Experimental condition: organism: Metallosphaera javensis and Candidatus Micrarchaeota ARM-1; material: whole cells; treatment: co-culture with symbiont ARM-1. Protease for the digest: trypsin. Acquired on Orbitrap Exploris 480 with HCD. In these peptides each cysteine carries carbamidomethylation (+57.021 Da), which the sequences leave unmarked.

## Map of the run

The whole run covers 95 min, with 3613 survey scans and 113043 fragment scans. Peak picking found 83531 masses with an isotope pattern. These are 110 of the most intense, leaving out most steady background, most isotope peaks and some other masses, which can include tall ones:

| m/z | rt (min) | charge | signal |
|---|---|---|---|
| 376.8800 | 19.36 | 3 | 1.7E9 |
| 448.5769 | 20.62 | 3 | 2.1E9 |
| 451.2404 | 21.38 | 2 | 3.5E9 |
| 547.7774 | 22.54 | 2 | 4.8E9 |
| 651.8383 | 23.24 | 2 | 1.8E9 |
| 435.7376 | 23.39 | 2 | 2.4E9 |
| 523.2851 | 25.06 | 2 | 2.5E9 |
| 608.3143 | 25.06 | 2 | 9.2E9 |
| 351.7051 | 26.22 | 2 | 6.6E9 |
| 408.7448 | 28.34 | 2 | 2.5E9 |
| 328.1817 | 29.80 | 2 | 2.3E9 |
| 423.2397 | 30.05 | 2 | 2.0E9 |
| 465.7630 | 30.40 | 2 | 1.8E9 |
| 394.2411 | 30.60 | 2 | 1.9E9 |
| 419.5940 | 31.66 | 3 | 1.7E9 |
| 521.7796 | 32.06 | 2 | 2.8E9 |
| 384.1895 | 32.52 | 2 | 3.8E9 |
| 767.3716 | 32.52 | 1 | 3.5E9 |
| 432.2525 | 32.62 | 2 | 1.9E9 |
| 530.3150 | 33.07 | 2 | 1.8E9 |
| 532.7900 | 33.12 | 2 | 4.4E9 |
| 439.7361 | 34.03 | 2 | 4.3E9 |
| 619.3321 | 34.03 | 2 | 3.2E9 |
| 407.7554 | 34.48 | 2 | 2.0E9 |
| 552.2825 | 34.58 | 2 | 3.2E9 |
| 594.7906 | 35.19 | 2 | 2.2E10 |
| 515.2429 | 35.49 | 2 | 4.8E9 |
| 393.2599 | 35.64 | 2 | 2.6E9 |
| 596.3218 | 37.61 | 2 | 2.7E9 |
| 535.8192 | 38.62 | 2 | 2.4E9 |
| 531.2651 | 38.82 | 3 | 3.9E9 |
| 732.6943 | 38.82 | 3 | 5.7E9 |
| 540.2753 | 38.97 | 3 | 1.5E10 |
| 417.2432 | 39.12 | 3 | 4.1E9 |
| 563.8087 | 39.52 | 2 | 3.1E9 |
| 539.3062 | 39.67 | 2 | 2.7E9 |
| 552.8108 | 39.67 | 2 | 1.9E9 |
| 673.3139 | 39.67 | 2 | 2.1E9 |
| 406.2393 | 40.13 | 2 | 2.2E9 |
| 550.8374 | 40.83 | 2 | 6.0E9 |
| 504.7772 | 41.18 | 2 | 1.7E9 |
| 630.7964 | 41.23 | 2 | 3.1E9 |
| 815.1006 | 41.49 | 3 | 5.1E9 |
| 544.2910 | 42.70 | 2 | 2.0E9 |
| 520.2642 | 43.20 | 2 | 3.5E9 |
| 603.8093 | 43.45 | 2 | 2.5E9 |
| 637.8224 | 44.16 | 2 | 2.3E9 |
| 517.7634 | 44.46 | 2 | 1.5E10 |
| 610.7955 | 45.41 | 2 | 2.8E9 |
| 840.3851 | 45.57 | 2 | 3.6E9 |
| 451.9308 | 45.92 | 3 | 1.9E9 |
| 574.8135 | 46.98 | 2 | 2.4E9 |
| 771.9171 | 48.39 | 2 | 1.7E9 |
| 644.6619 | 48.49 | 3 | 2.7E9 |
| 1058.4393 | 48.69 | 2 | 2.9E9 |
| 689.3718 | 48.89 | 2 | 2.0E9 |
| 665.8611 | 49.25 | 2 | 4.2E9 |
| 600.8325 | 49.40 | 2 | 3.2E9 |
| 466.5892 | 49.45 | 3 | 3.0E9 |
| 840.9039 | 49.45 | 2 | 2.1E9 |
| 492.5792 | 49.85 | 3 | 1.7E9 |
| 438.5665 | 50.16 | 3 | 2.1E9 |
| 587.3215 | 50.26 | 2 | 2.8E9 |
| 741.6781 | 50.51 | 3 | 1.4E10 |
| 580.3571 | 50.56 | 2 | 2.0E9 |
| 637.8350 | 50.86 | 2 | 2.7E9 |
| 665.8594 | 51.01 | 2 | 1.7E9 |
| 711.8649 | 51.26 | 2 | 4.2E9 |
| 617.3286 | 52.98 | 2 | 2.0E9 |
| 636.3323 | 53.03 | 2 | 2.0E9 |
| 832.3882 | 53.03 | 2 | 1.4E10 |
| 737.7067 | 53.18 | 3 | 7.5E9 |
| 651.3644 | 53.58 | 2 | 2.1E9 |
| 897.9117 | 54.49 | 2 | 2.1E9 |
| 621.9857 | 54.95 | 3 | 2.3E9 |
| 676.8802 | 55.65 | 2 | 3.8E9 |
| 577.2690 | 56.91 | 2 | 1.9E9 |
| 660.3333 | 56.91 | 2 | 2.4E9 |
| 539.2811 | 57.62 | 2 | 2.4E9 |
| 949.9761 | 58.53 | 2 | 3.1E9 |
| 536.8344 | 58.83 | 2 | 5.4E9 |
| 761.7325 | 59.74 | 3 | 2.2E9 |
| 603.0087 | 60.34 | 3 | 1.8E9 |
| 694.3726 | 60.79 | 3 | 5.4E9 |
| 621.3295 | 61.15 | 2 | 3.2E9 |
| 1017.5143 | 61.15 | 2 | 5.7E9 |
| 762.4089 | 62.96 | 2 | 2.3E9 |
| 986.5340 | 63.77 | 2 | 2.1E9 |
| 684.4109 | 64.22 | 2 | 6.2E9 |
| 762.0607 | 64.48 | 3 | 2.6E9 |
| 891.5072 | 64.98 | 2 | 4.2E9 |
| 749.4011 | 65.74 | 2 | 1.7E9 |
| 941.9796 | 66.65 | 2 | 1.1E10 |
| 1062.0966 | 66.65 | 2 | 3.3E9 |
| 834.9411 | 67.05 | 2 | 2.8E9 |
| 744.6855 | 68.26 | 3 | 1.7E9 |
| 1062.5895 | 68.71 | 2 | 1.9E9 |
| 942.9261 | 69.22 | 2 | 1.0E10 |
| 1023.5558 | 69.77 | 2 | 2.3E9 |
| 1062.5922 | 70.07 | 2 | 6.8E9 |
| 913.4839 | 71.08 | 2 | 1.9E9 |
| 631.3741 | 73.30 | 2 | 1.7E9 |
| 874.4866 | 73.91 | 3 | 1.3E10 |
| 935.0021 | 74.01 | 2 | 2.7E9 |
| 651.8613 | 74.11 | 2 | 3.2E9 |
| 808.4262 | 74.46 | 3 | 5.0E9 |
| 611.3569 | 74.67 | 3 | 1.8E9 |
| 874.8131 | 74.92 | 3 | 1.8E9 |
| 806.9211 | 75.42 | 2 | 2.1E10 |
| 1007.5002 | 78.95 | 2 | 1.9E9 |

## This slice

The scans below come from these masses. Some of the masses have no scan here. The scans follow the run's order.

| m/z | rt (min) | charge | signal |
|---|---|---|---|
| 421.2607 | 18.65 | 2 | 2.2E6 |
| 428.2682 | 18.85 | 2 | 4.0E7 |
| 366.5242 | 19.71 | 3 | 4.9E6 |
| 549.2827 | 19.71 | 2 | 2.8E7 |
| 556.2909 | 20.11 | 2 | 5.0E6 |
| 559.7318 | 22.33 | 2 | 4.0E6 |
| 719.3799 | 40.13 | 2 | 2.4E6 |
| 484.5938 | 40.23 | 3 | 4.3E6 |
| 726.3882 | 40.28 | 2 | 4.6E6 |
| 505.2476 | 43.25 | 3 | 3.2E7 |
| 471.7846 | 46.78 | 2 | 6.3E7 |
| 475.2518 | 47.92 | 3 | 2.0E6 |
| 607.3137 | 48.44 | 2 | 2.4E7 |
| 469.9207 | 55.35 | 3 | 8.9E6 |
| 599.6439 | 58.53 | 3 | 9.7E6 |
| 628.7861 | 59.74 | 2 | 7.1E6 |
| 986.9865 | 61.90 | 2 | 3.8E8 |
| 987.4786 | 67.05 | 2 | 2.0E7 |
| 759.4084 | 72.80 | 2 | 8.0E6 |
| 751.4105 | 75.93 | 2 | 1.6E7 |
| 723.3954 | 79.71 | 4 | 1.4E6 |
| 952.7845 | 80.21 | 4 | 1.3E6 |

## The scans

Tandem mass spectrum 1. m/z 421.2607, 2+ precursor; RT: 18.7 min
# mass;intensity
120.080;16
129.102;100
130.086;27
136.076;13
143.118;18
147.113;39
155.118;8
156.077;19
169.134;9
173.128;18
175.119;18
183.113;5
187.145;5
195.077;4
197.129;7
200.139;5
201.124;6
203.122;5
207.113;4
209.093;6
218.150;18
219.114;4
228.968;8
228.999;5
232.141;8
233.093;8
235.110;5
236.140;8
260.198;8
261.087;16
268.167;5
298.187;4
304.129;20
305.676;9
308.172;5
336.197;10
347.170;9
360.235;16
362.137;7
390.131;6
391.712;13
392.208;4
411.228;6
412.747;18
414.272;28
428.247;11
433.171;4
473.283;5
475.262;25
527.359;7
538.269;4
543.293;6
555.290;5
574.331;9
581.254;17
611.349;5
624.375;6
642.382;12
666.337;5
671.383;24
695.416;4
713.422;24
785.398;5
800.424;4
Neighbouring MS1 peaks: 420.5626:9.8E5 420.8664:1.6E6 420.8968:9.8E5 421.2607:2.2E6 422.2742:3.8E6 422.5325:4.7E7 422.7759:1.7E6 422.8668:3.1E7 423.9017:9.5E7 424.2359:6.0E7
Ion assignments: 147.113 (y1), 218.150 (y2), 414.272 (y4), 527.359 (y5), 642.382 (y6), 713.422 (y7), 200.139 (b2), 428.247 (b4), 624.375 (b6), 695.416 (b7), 129.102 (y1-H2O), 130.086 (y1-NH3), 201.124 (y2-NH3), 183.113 (b2-NH3), 411.228 (b4-NH3), 412.747 (parent-NH3^2), 268.167 (PVA internal)
Putative peptide: KADIPVAK (confident, 99%)

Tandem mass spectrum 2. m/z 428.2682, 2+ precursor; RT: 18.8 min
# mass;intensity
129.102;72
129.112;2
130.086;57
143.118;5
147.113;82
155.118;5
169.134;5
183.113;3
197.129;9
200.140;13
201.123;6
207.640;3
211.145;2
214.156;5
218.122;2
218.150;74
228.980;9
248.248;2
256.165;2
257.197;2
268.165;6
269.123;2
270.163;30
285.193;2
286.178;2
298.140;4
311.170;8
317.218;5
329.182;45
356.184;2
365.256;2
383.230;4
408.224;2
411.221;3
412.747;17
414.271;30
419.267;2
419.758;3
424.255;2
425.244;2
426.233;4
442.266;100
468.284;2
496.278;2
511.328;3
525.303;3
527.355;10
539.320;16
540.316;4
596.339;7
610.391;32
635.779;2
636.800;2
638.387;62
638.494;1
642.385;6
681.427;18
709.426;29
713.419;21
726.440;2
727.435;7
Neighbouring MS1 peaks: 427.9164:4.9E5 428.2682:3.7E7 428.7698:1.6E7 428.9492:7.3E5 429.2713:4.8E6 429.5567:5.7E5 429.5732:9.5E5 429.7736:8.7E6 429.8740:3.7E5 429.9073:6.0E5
Relative to scan 1, this peptide measures about 14.01 Da heavier. The peaks in common include that scan's y1, y2, y4, y5, y6 and y7. Moved by the same mass: scan 1's b2 to 214.156, b4 to 442.266, b6 to 638.387, b7 to 709.426.
Ion assignments: 147.113 (y1), 218.150 (y2), 317.218 (y3), 414.271 (y4), 207.640 (y4^2), 527.355 (y5), 642.385 (y6), 713.419 (y7), 214.156 (b2), 329.182 (b3), 442.266 (b4), 539.320 (b5), 270.163 (b5^2), 638.387 (b6), 709.426 (b7), 129.102 (y1-H2O), 130.086 (y1-NH3), 200.140 (y2-H2O), 201.123 (y2-NH3), 197.129 (b2-NH3), 311.170 (b3-H2O), 424.255 (b4-H2O), 425.244 (b4-NH3), 511.328 (a5), 610.391 (a6), 681.427 (a7), 419.267 (parent-H2O^2), 419.758 (parent-NH3^2), 211.145 (IP internal), 268.165 (PVA internal)
Putative peptide: K[Methyl]ADIPVAK (fairly confident, 90%)

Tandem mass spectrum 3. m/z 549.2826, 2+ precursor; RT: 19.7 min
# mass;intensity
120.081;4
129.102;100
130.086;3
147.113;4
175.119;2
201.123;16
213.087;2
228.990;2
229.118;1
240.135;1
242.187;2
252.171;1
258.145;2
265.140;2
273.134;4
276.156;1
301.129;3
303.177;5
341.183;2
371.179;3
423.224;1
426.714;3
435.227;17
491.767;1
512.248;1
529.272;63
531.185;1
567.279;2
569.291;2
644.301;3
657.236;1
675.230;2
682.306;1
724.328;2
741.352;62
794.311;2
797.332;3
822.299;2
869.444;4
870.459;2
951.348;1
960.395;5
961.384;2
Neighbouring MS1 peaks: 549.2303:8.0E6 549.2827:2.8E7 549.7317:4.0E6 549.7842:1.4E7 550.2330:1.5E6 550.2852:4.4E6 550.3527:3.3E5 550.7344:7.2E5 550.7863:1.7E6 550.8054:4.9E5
Ion assignments: 175.119 (y1), 303.177 (y3), 529.272 (y5), 265.140 (y5^2), 644.301 (y6), 741.352 (y7), 371.179 (y7^2), 869.444 (y8), 435.227 (y8^2), 491.767 (y9^2), 229.118 (b2), 569.291 (b5), 512.248 (y5-NH3), 724.328 (y7-NH3), 426.714 (y8-NH3^2), 201.123 (a2), 213.087 (PD internal), 242.187 (IK internal), 341.183 (KPD internal)
Putative peptide: DIKPDPEAGR (confident, 99%)

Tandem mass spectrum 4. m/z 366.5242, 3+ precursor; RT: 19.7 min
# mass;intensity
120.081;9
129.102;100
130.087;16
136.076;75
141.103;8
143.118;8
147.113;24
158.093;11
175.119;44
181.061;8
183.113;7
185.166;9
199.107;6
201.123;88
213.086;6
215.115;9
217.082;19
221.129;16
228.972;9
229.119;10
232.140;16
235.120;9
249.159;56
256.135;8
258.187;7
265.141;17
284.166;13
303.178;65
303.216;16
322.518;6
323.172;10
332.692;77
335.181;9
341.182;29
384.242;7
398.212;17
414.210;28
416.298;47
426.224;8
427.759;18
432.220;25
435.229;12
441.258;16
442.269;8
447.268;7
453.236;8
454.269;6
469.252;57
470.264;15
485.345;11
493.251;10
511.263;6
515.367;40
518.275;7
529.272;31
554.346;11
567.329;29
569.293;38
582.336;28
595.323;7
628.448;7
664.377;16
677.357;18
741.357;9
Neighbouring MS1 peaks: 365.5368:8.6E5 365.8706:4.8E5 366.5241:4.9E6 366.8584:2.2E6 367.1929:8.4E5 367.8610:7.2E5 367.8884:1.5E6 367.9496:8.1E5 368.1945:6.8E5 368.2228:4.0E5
Same neutral mass as scan 3, in a different charge state and at about the same time. Recurring here: scan 3's b2, b5, y1, y3, y5, y5^2, y7 and y8^2.
Ion assignments: 175.119 (y1), 232.140 (y2), 303.178 (y3), 432.220 (y4), 529.272 (y5), 265.141 (y5^2), 741.357 (y7), 435.229 (y8^2), 229.119 (b2), 454.269 (b4), 569.293 (b5), 158.093 (y1-NH3), 215.115 (y2-NH3), 414.210 (y4-H2O), 511.263 (y5-H2O), 256.135 (y5-H2O^2), 426.224 (y8-H2O^2), 201.123 (a2), 341.182 (KPD internal)
Putative peptide: DIKPDPEAGR (confident, 99%)

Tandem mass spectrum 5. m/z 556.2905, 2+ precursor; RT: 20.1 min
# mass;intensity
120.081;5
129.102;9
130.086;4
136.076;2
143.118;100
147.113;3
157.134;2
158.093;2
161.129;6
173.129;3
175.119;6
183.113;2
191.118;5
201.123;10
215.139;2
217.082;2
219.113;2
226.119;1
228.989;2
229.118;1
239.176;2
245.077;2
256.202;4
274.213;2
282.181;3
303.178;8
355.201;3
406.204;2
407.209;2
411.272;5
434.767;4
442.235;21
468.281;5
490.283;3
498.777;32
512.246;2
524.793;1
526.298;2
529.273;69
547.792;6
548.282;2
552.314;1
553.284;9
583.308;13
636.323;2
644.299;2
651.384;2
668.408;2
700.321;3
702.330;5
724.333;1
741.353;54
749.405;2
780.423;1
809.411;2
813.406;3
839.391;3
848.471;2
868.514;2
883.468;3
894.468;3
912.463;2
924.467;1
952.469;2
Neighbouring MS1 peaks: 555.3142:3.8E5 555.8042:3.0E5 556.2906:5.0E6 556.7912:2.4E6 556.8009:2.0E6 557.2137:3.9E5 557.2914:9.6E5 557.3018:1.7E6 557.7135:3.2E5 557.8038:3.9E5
Against scan 4, this peptide measures about 14.02 Da heavier. Recurring here: that scan's b2, y1, y3, y5 and y7. Shifted by that mass, divided by the ion's charge: that scan's b4 to 468.281, b5 to 583.308, y8^2 to 442.235.
Ion assignments: 175.119 (y1), 303.178 (y3), 529.273 (y5), 644.299 (y6), 741.353 (y7), 883.468 (y8), 442.235 (y8^2), 498.777 (y9^2), 229.118 (b2), 468.281 (b4), 583.308 (b5), 809.411 (b7), 158.093 (y1-NH3), 512.246 (y5-NH3), 724.333 (y7-NH3), 201.123 (a2), 256.202 (IK[Methyl] internal)
Putative peptide: DIK[Methyl]PDPEAGR (fairly confident, 90%)

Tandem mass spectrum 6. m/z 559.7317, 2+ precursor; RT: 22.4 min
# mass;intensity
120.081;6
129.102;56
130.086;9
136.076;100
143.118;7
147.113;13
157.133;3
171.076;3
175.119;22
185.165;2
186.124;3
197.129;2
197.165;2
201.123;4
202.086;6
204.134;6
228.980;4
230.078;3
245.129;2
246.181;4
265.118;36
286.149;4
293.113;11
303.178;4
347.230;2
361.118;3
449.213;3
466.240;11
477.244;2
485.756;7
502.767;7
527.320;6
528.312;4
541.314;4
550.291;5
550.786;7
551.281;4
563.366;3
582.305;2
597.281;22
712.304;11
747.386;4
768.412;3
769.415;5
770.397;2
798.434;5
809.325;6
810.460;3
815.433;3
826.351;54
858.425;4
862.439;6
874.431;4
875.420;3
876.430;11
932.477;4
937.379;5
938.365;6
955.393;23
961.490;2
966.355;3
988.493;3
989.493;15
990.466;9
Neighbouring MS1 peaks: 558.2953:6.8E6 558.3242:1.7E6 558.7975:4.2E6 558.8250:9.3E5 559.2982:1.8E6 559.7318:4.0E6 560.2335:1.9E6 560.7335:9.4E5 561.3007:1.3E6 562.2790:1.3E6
Ion assignments: 175.119 (y1), 303.178 (y2), 466.240 (y3), 597.281 (y4), 712.304 (y5), 826.351 (y6), 955.393 (y7), 293.113 (b2), 286.149 (y2-NH3), 449.213 (y3-NH3), 809.325 (y6-NH3), 937.379 (y7-H2O), 938.365 (y7-NH3), 265.118 (a2), 230.078 (ND internal), 361.118 (NDM internal), 136.076 (imm. Y)
Putative peptide: YENDMYQR (confident, 99%)

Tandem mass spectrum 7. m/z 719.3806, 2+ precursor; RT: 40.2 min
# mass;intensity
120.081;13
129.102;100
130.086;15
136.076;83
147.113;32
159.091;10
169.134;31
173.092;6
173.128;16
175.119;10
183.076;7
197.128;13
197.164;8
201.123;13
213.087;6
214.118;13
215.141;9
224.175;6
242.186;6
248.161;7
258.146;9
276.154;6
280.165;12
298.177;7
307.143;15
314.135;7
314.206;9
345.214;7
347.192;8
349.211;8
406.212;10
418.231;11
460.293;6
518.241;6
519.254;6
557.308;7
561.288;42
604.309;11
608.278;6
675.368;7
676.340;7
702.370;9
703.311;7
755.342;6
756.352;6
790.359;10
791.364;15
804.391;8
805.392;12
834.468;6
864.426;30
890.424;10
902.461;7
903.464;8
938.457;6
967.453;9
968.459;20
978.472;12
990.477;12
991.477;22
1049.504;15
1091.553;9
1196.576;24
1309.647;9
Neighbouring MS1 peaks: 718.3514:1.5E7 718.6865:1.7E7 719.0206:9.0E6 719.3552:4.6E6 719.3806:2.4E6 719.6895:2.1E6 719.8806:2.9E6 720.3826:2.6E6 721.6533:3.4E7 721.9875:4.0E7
Ion assignments: 147.113 (y1), 276.154 (y2), 347.192 (y3), 418.231 (y4), 604.309 (y5), 864.426 (y7), 978.472 (y8), 1049.504 (y9), 1196.576 (y10), 1309.647 (y11), 242.186 (b2), 460.293 (b4), 1091.553 (b9), 129.102 (y1-H2O), 130.086 (y1-NH3), 258.146 (y2-H2O), 224.175 (b2-H2O), 557.308 (b5-NH3), 518.241 (PYWA internal), 120.081 (imm. F), 136.076 (imm. Y), 159.091 (imm. W)
Putative peptide: KLFANPYWAAEK (confident, 99%)

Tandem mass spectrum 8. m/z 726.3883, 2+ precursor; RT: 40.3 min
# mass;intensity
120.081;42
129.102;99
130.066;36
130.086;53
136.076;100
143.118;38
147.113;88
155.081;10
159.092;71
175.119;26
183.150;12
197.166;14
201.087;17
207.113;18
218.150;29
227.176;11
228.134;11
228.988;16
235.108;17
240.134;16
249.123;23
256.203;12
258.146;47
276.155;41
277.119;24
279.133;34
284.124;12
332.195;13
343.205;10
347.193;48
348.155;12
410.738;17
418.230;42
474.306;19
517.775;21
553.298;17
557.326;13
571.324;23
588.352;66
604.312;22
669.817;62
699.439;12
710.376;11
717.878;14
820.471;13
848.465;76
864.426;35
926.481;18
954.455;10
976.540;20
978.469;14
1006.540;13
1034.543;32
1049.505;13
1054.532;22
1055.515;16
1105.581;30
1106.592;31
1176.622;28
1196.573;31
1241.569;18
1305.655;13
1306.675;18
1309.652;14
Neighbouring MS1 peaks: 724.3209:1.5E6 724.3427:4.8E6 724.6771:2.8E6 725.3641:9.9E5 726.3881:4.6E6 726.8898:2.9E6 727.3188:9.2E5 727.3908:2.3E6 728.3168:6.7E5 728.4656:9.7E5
Relative to scan 7, the neutral mass is about 14.02 Da heavier. Recurring here: scan 7's y3, y4, y5, y7, y8, y9, y10 and y11. Shifted by that mass: scan 7's b2 to 256.203, b4 to 474.306, b9 to 1105.581.
Ion assignments: 147.113 (y1), 276.155 (y2), 347.193 (y3), 418.230 (y4), 604.312 (y5), 864.426 (y7), 978.469 (y8), 1049.505 (y9), 1196.573 (y10), 1309.652 (y11), 256.203 (b2), 474.306 (b4), 588.352 (b5), 343.205 (b6^2), 848.465 (b7), 1034.543 (b8), 517.775 (b8^2), 1105.581 (b9), 553.298 (b9^2), 1176.622 (b10), 1305.655 (b11), 129.102 (y1-H2O), 130.086 (y1-NH3), 258.146 (y2-H2O), 571.324 (b5-NH3), 820.471 (a7), 717.878 (parent-NH3^2), 201.087 (AE internal), 332.195 (LFA internal), 120.081 (imm. F), 136.076 (imm. Y), 159.092 (imm. W), 1106.592 (b9+i)
Putative peptide: K[Methyl]LFANPYWAAEK (fairly confident, 90%)

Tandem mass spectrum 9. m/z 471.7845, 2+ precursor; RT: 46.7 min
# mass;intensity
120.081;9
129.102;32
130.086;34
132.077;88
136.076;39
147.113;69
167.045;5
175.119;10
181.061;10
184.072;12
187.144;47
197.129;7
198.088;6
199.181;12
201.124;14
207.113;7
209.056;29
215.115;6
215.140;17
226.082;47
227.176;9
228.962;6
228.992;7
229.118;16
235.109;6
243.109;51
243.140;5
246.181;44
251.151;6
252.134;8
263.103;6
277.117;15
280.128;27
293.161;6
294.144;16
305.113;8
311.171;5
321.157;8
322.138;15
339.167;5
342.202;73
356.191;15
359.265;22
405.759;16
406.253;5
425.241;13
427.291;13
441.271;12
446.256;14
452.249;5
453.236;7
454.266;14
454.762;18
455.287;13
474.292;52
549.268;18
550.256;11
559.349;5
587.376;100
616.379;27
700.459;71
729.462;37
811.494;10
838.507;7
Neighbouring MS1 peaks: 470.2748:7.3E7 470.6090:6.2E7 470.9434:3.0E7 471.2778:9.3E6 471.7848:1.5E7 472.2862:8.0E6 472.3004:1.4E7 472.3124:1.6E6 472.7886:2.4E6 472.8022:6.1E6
Ion assignments: 147.113 (y1), 246.181 (y2), 359.265 (y3), 474.292 (y4), 587.376 (y5), 700.459 (y6), 243.109 (b2), 356.191 (b3), 129.102 (y1-H2O), 130.086 (y1-NH3), 811.494 (y7-NH3), 405.759 (y7-H2O^2), 406.253 (y7-NH3^2), 226.082 (b2-NH3), 339.167 (b3-NH3), 452.249 (b4-NH3), 215.115 (a2), 199.181 (LL-CO internal), 201.124 (LD-CO internal), 227.176 (LL internal), 229.118 (LD internal), 342.202 (LLD internal), 441.271 (LDIV internal), 455.287 (LLDI internal)
Putative peptide: NQLLDIVK (confident, 99%)

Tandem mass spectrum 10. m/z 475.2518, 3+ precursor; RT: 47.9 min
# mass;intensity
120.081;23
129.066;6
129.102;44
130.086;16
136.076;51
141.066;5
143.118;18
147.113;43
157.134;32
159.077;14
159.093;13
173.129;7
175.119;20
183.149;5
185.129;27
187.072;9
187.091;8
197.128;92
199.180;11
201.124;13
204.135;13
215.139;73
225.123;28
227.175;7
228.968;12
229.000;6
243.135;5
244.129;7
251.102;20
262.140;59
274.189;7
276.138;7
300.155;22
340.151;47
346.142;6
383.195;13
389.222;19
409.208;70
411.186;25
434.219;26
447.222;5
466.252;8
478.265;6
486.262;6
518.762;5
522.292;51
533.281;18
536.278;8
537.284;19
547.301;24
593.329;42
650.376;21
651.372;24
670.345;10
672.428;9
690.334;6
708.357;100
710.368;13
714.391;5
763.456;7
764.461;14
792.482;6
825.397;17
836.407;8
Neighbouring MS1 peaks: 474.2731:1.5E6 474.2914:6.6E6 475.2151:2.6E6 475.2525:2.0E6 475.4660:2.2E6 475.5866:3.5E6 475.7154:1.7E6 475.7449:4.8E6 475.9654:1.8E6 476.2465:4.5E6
Ion assignments: 175.119 (y1), 274.189 (y2), 434.219 (y3), 547.301 (y4), 710.368 (y5), 825.397 (y6), 276.138 (b2), 389.222 (b3), 714.391 (b6), 136.076 (imm. Y)
Putative peptide: M[Oxidation]KIPLDYLCVR (fairly confident, 90%)

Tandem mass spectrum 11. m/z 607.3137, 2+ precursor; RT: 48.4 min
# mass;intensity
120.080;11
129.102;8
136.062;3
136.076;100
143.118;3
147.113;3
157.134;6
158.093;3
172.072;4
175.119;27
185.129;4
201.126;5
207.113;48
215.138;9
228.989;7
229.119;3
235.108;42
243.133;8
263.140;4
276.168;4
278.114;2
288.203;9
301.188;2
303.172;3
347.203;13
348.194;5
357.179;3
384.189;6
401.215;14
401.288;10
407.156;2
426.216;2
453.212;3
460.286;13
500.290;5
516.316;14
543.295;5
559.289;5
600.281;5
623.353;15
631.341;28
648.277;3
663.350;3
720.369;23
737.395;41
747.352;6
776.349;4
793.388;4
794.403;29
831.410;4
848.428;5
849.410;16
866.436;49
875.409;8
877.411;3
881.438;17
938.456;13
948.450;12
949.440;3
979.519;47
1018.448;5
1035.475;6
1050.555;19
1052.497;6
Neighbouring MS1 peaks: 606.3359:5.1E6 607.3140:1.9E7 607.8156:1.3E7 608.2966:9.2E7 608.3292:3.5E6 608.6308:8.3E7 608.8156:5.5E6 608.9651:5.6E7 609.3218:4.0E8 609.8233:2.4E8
Ion assignments: none
Putative peptide: not identified

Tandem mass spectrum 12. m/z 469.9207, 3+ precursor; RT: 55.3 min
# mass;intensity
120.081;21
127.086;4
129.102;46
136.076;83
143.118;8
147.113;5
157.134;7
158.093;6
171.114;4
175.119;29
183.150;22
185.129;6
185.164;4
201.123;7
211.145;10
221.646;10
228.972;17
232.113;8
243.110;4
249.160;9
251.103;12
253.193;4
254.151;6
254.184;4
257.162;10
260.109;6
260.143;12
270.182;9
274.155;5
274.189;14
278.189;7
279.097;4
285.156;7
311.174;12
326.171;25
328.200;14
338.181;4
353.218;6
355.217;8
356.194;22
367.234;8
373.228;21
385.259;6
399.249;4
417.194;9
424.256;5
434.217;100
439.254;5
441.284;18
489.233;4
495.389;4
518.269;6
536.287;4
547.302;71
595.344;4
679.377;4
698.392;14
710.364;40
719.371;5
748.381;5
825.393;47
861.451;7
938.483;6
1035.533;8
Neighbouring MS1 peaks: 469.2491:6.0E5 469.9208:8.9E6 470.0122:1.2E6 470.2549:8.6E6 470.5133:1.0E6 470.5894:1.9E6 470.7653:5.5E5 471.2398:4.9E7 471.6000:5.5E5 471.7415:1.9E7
Compared with scan 10, the neutral mass is about 15.99 Da lighter. Shared peaks include scan 10's y1, y2, y3, y4, y5 and y6. Shifted by that mass: that scan's b2 to 260.143, b3 to 373.228, b6 to 698.392.
Ion assignments: 175.119 (y1), 274.189 (y2), 434.217 (y3), 547.302 (y4), 274.155 (y4^2), 710.364 (y5), 825.393 (y6), 938.483 (y7), 1035.533 (y8), 518.269 (y8^2), 260.143 (b2), 373.228 (b3), 698.392 (b6), 861.451 (b7), 158.093 (y1-NH3), 257.162 (y2-NH3), 417.194 (y3-NH3), 355.217 (b3-H2O), 183.150 (IP-CO internal), 211.145 (IP internal), 232.113 (CV-CO internal), 251.103 (DY-CO internal), 260.109 (CV internal), 279.097 (DY internal), 326.171 (PLD internal), 439.254 (IPLD internal), 489.233 (PLDY internal), 136.076 (imm. Y)
Putative peptide: MKIPLDYLCVR (confident, 98%)

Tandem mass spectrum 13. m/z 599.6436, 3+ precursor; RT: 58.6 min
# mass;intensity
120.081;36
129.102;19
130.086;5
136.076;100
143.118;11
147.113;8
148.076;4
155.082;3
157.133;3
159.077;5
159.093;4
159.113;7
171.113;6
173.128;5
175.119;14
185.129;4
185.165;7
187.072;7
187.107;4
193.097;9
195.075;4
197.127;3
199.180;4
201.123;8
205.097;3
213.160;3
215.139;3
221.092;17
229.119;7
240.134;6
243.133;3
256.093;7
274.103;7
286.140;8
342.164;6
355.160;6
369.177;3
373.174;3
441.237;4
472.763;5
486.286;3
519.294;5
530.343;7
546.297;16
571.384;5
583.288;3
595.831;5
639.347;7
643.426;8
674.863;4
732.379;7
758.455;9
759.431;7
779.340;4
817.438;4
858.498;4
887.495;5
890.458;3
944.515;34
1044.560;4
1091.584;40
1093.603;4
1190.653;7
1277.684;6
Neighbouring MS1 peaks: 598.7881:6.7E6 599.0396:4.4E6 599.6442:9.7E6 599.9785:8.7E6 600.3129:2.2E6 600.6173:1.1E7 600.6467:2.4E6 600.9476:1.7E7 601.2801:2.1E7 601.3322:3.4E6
Ion assignments: 175.119 (y1), 530.343 (y4), 643.426 (y5), 758.455 (y6), 887.495 (y7), 944.515 (y8), 472.763 (y8^2), 1091.584 (y9), 546.297 (y9^2), 1190.653 (y10), 595.831 (y10^2), 1277.684 (y11), 639.347 (y11^2), 674.863 (y12^2), 732.379 (y13^2), 817.438 (y15^2), 221.092 (b2), 193.097 (a2), 143.118 (GL-CO internal), 159.077 (AS internal), 159.113 (SV-CO internal), 171.113 (GL internal), 187.072 (DA internal), 187.107 (SV internal), 201.123 (LD-CO internal), 205.097 (FG internal), 229.119 (LD internal), 256.093 (DAS-H2O internal), 274.103 (DAS internal), 286.140 (GLD internal), 373.174 (DASV internal), 120.081 (imm. F), 136.076 (imm. Y)
Putative peptide: YGLDASVFGEDINKIR (confident, 99%)

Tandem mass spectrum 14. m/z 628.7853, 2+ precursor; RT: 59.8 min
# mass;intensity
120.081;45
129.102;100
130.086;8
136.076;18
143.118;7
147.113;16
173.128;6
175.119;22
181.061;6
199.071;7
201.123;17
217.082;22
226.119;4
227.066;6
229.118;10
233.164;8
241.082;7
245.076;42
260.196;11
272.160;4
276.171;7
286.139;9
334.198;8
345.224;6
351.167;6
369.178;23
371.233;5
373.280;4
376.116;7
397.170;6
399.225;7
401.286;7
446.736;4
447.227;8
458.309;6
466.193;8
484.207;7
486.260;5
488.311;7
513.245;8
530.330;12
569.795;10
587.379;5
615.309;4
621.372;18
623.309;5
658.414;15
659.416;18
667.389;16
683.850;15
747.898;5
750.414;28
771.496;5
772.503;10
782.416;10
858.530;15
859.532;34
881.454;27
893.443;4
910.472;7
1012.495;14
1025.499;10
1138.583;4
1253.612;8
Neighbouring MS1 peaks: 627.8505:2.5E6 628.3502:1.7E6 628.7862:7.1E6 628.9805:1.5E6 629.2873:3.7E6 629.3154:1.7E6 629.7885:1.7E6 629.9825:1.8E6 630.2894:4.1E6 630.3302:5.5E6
Ion assignments: 175.119 (y1), 345.224 (y3), 458.309 (y4), 621.372 (y5), 750.414 (y6), 881.454 (y7), 1012.495 (y8), 245.076 (b2), 376.116 (b3), 227.066 (b2-H2O), 217.082 (a2), 136.076 (imm. Y)
Putative peptide: DEMMEYLAVR (confident, 99%)

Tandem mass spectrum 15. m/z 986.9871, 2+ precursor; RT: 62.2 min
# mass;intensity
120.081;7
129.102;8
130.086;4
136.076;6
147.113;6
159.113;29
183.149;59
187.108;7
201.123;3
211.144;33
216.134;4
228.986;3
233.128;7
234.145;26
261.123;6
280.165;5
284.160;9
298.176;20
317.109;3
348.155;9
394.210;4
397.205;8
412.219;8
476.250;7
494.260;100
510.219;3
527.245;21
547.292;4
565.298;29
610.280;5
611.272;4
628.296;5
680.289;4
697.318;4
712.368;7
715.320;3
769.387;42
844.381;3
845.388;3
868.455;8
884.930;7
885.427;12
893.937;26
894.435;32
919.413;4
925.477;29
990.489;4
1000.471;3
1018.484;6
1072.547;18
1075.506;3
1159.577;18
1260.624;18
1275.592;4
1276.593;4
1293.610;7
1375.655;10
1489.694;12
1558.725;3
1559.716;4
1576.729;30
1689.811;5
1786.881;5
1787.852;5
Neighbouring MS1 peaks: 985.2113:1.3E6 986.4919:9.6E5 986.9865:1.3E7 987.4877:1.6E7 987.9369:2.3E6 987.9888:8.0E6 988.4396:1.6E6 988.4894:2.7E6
Ion assignments: 147.113 (y1), 234.145 (y2), 397.205 (y3), 494.260 (y4), 565.298 (y5), 712.368 (y6), 769.387 (y7), 868.455 (y8), 925.477 (y9), 1072.547 (y10), 1159.577 (y11), 1260.624 (y12), 1375.655 (y13), 1489.694 (y14), 1576.729 (y15), 1689.811 (y16), 893.937 (y17^2), 187.108 (b2), 284.160 (b3), 129.102 (y1-H2O), 130.086 (y1-NH3), 216.134 (y2-H2O), 476.250 (y4-H2O), 547.292 (y5-H2O), 884.930 (y17-H2O^2), 885.427 (y17-NH3^2), 159.113 (a2), 183.149 (PL-CO internal), 201.123 (LS internal), 211.144 (PL internal), 233.128 (PY-CO internal), 261.123 (PY internal), 280.165 (PLS-H2O internal), 298.176 (PLS internal), 317.109 (SND internal), 348.155 (PYS internal), 412.219 (PLSN internal), 527.245 (PLSND internal), 628.296 (PLSNDT internal), 120.081 (imm. F), 136.076 (imm. Y), 894.435 (y17^2+i)
Putative peptide: SVPLSNDTSFGVGFAPYSK (confident, 99%)

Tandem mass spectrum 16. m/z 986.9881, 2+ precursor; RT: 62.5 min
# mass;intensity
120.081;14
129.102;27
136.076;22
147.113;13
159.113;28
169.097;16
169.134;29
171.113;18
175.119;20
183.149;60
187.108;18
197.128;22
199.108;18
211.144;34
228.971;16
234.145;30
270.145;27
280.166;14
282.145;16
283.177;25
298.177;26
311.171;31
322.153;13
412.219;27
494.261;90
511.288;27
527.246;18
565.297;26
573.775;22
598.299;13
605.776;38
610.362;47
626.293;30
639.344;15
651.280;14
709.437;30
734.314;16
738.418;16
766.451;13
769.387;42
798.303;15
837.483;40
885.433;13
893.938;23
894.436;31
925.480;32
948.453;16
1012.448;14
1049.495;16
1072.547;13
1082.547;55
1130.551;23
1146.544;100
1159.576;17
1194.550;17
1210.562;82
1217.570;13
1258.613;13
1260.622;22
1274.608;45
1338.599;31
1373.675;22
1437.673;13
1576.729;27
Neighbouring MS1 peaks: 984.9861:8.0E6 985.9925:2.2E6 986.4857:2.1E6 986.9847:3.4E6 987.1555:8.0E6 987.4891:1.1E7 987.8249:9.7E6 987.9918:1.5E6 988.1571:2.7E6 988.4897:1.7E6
Same precursor as scan 15 and at about the same time. Shared peaks include scan 15's y5, y7, y9, y10, y11, y12, y15 and y17^2.
Ion assignments: 147.113 (y1), 234.145 (y2), 494.261 (y4), 565.297 (y5), 769.387 (y7), 925.480 (y9), 1072.547 (y10), 1159.576 (y11), 1260.622 (y12), 1576.729 (y15), 893.938 (y17^2), 187.108 (b2), 129.102 (y1-H2O), 169.097 (b2-H2O), 159.113 (a2), 280.166 (PLS-H2O internal), 298.177 (PLS internal), 412.219 (PLSN internal), 527.246 (PLSND internal), 120.081 (imm. F), 136.076 (imm. Y), 894.436 (y17^2+i)
Putative peptide: SVPLSNDTSFGVGFAPYSK (confident, 99%)

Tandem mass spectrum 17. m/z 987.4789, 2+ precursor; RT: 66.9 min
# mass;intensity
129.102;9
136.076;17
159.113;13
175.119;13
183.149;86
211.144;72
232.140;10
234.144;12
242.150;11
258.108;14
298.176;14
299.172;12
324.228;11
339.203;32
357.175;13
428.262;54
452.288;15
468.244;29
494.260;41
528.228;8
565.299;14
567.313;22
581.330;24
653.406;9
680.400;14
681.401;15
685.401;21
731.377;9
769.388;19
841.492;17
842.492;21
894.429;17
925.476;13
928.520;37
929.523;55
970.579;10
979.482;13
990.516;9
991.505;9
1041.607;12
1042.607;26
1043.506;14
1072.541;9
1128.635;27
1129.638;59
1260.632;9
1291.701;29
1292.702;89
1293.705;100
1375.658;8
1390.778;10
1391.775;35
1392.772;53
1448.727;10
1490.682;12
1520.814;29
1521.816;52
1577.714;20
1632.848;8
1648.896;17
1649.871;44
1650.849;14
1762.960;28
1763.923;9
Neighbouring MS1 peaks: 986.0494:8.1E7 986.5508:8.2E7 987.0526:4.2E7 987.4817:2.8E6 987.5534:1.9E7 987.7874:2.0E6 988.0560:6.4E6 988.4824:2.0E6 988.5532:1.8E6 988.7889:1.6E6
Against scan 16, this peptide measures about 0.98 Da heavier. The peaks in common include scan 16's y2, y4, y5, y7, y9, y10 and y12. Moved by the same mass, divided by the ion's charge: that scan's y15 to 1577.714, y17^2 to 894.429.
Ion assignments: 234.144 (y2), 494.260 (y4), 565.299 (y5), 769.388 (y7), 925.476 (y9), 1072.541 (y10), 1260.632 (y12), 1375.658 (y13), 1490.682 (y14), 1577.714 (y15), 894.429 (y17^2), 129.102 (y1-H2O), 159.113 (a2), 136.076 (imm. Y)
Putative peptide: SVPLSN[Deamidated]DTSFGVGFAPYSK (fairly confident, 90%)

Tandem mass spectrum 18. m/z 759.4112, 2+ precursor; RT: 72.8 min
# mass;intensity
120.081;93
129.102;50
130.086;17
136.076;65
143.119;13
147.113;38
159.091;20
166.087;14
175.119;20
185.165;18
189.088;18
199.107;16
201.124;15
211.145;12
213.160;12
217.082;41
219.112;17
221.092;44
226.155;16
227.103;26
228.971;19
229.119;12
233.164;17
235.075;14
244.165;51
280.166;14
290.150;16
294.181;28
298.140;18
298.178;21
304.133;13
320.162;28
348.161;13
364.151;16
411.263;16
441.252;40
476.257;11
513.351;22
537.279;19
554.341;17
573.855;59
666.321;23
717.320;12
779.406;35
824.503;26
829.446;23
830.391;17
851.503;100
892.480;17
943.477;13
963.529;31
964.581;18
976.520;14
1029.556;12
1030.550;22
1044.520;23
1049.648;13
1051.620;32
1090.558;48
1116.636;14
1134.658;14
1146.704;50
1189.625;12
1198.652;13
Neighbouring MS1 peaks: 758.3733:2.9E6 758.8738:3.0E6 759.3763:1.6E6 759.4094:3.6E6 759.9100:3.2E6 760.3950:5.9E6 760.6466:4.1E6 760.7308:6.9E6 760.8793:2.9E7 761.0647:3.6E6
Ion assignments: 147.113 (y1), 294.181 (y2), 441.252 (y3), 554.341 (y4), 851.503 (y7), 964.581 (y8), 1051.620 (y9), 1198.652 (y10), 221.092 (b2), 320.162 (b3), 129.102 (y1-H2O), 130.086 (y1-NH3), 1134.658 (y10-CH4SO), 280.166 (SLP-H2O internal), 298.178 (SLP internal), 304.133 (GVM[Oxidation] internal), 348.161 (M[Oxidation]SL internal), 411.263 (LPTV internal), 120.081 (imm. F), 136.076 (imm. Y)
Putative peptide: YGVM[Oxidation]SLPTVIFFK (fairly confident, 90%)

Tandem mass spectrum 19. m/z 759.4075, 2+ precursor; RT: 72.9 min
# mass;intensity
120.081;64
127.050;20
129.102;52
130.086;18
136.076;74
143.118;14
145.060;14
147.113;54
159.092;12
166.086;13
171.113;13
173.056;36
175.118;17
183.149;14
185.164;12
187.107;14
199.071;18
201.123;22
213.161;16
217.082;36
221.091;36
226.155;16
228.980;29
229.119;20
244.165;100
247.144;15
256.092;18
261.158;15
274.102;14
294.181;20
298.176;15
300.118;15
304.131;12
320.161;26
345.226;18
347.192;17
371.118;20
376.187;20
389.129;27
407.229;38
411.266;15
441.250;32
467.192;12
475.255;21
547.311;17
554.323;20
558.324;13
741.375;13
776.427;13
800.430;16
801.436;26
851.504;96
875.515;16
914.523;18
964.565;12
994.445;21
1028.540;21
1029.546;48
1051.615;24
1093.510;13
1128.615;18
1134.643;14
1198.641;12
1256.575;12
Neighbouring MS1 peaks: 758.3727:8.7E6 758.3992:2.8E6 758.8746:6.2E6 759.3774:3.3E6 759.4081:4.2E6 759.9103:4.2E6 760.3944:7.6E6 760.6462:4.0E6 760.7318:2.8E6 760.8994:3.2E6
Same precursor as scan 18 and at about the same time. Shared peaks include scan 18's b2, b3, y1, y2, y3, y7, y9 and y10.
Ion assignments: 147.113 (y1), 294.181 (y2), 441.250 (y3), 554.323 (y4), 851.504 (y7), 1051.615 (y9), 1198.641 (y10), 221.091 (b2), 320.161 (b3), 467.192 (b4), 129.102 (y1-H2O), 130.086 (y1-NH3), 298.176 (SLP internal), 304.131 (GVM[Oxidation] internal), 558.324 (PTVIF internal), 120.081 (imm. F), 136.076 (imm. Y)
Putative peptide: YGVM[Oxidation]SLPTVIFFK (confident, 99%)

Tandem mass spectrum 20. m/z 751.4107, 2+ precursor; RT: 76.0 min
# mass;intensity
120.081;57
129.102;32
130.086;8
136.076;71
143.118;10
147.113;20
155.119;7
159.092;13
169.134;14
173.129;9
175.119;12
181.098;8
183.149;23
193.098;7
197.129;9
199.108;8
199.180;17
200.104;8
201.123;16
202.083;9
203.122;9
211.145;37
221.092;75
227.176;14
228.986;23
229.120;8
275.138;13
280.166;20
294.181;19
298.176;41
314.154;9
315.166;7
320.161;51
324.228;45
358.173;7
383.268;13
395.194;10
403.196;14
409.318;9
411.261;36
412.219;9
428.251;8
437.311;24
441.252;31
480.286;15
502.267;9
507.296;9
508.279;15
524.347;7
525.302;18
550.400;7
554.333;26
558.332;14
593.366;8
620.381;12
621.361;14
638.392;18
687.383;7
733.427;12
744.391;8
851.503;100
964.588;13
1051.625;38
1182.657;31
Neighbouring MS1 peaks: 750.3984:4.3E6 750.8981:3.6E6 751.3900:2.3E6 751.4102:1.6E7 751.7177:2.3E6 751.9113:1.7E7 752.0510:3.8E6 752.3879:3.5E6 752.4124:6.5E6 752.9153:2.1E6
Relative to scan 19, the neutral mass is about 15.99 Da lighter. Shared peaks include scan 19's b2, b3, y1, y2, y3, y4, y7 and y9. Moved by the same mass: that scan's y10 to 1182.657.
Ion assignments: 147.113 (y1), 294.181 (y2), 441.252 (y3), 554.333 (y4), 851.503 (y7), 964.588 (y8), 1051.625 (y9), 1182.657 (y10), 221.092 (b2), 320.161 (b3), 129.102 (y1-H2O), 130.086 (y1-NH3), 193.098 (a2), 173.129 (SL-CO internal), 181.098 (PT-H2O internal), 183.149 (LP-CO internal), 199.108 (PT internal), 201.123 (SL internal), 211.145 (LP internal), 280.166 (SLP-H2O internal), 298.176 (SLP internal), 411.261 (LPTV internal), 507.296 (VIFF internal), 558.332 (PTVIF internal), 120.081 (imm. F), 136.076 (imm. Y)
Putative peptide: YGVMSLPTVIFFK (confident, 99%)

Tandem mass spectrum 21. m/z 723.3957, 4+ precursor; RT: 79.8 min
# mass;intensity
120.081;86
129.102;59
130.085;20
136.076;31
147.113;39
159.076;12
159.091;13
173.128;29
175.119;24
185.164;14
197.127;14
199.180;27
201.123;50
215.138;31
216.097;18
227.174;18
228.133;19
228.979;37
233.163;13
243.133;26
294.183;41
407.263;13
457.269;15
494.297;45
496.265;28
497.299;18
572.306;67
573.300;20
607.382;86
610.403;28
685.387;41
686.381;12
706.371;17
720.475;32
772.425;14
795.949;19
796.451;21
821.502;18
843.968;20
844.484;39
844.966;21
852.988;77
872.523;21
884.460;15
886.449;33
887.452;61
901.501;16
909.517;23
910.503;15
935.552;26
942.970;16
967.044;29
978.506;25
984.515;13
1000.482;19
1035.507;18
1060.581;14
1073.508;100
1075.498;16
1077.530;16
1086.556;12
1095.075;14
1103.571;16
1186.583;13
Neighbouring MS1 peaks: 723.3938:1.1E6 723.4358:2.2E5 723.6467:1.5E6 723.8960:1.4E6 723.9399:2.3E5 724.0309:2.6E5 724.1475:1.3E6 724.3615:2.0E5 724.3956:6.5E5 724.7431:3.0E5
Ion assignments: 147.113 (y1), 294.183 (y2), 407.263 (y3), 494.297 (y4), 607.382 (y5), 720.475 (y6), 821.502 (y7), 935.552 (y8), 795.949 (y14^2), 852.988 (y15^2), 909.517 (y16^2), 967.044 (y17^2), 1103.571 (y20^2), 457.269 (b5), 572.306 (b6), 685.387 (b7), 772.425 (b8), 887.452 (b9), 1073.508 (b11), 1186.583 (b12), 886.449 (b17^2), 942.970 (b18^2), 978.506 (b19^2), 1035.507 (b20^2), 129.102 (y1-H2O), 130.085 (y1-NH3), 843.968 (y15-H2O^2), 844.484 (y15-NH3^2), 1095.075 (y20-NH3^2), 1077.530 (b21-NH3^2), 173.128 (SI-CO internal), 197.127 (TI-H2O internal), 199.180 (IL-CO internal), 201.123 (SI internal), 215.138 (TI internal), 216.097 (NT internal), 227.174 (IL internal), 228.133 (IN internal), 120.081 (imm. F), 796.451 (y14^2+i)
Putative peptide: KSIGADISDADINSIRDLANTILSLFK (confident, 99%)

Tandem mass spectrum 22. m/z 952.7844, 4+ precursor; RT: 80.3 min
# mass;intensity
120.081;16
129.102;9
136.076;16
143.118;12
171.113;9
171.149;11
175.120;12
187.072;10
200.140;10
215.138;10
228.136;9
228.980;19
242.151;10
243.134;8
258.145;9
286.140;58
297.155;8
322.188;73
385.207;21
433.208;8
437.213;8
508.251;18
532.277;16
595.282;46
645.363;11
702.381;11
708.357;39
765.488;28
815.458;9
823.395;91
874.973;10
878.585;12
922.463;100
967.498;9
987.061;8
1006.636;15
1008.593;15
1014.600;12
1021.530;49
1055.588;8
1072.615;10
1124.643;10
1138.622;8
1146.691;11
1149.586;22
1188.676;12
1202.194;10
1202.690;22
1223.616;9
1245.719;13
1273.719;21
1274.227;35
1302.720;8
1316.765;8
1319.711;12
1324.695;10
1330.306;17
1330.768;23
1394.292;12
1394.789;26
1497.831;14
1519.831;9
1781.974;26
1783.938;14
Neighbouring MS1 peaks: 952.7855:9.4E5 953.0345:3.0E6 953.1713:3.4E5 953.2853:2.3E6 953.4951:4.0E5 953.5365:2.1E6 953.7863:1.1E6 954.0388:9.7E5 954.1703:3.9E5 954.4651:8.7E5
Ion assignments: 175.120 (y1), 322.188 (y2), 437.213 (y3), 508.251 (y4), 595.282 (y5), 708.357 (y6), 823.395 (y7), 922.463 (y8), 1021.530 (y9), 1149.586 (y10), 1319.711 (y12), 187.072 (b2), 286.140 (b3), 385.207 (b4), 532.277 (b5), 645.363 (b6), 702.381 (b7), 815.458 (b8), 1519.831 (b15), 1781.974 (b17), 1188.676 (b22^2), 1273.719 (b24^2), 1394.292 (b26^2), 1124.643 (b32^3), 258.145 (a3), 143.118 (LG-CO internal), 171.113 (LG internal), 200.140 (LN-CO internal), 215.138 (LE-CO internal), 228.136 (LN internal), 242.151 (LQ internal), 243.134 (LE internal), 120.081 (imm. F), 136.076 (imm. Y), 1274.227 (b24^2+i), 1394.789 (b26^2+i)
Putative peptide: ADVVFLGLPHGVSLNYVPK[Methyl]LLEIGLQVVDLSADFR (tentative, 60%) or ADVVFLGLPHGVSLNYVPKLLE[Methyl]IGLQVVDLSADFR (doubtful, 20%)
Positional isomers that this scan does not fully resolve.

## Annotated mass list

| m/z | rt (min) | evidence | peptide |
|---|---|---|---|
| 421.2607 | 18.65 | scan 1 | KADIPVAK |
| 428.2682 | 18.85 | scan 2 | K[Methyl]ADIPVAK |
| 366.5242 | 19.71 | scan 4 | DIKPDPEAGR |
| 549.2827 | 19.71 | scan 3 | DIKPDPEAGR |
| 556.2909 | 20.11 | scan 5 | DIK[Methyl]PDPEAGR |
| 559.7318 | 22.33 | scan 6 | YENDMYQR |
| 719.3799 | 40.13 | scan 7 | KLFANPYWAAEK |
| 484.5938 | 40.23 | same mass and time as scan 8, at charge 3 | K[Methyl]LFANPYWAAEK |
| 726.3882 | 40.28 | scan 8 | K[Methyl]LFANPYWAAEK |
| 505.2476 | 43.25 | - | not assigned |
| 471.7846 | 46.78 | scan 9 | NQLLDIVK |
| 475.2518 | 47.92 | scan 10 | M[Oxidation]KIPLDYLCVR |
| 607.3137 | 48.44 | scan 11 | not assigned |
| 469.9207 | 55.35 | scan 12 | MKIPLDYLCVR |
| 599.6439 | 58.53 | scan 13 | YGLDASVFGEDINKIR |
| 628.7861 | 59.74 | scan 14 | DEMMEYLAVR |
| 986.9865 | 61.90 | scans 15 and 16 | SVPLSNDTSFGVGFAPYSK |
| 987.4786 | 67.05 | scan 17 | SVPLSN[Deamidated]DTSFGVGFAPYSK |
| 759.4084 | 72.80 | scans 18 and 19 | YGVM[Oxidation]SLPTVIFFK |
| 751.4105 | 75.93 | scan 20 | YGVMSLPTVIFFK |
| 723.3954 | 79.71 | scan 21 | KSIGADISDADINSIRDLANTILSLFK |
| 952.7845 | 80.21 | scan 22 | ADVVFLGLPHGVSLNYVPK[Methyl]LLEIGLQVVDLSADFR (site uncertain) |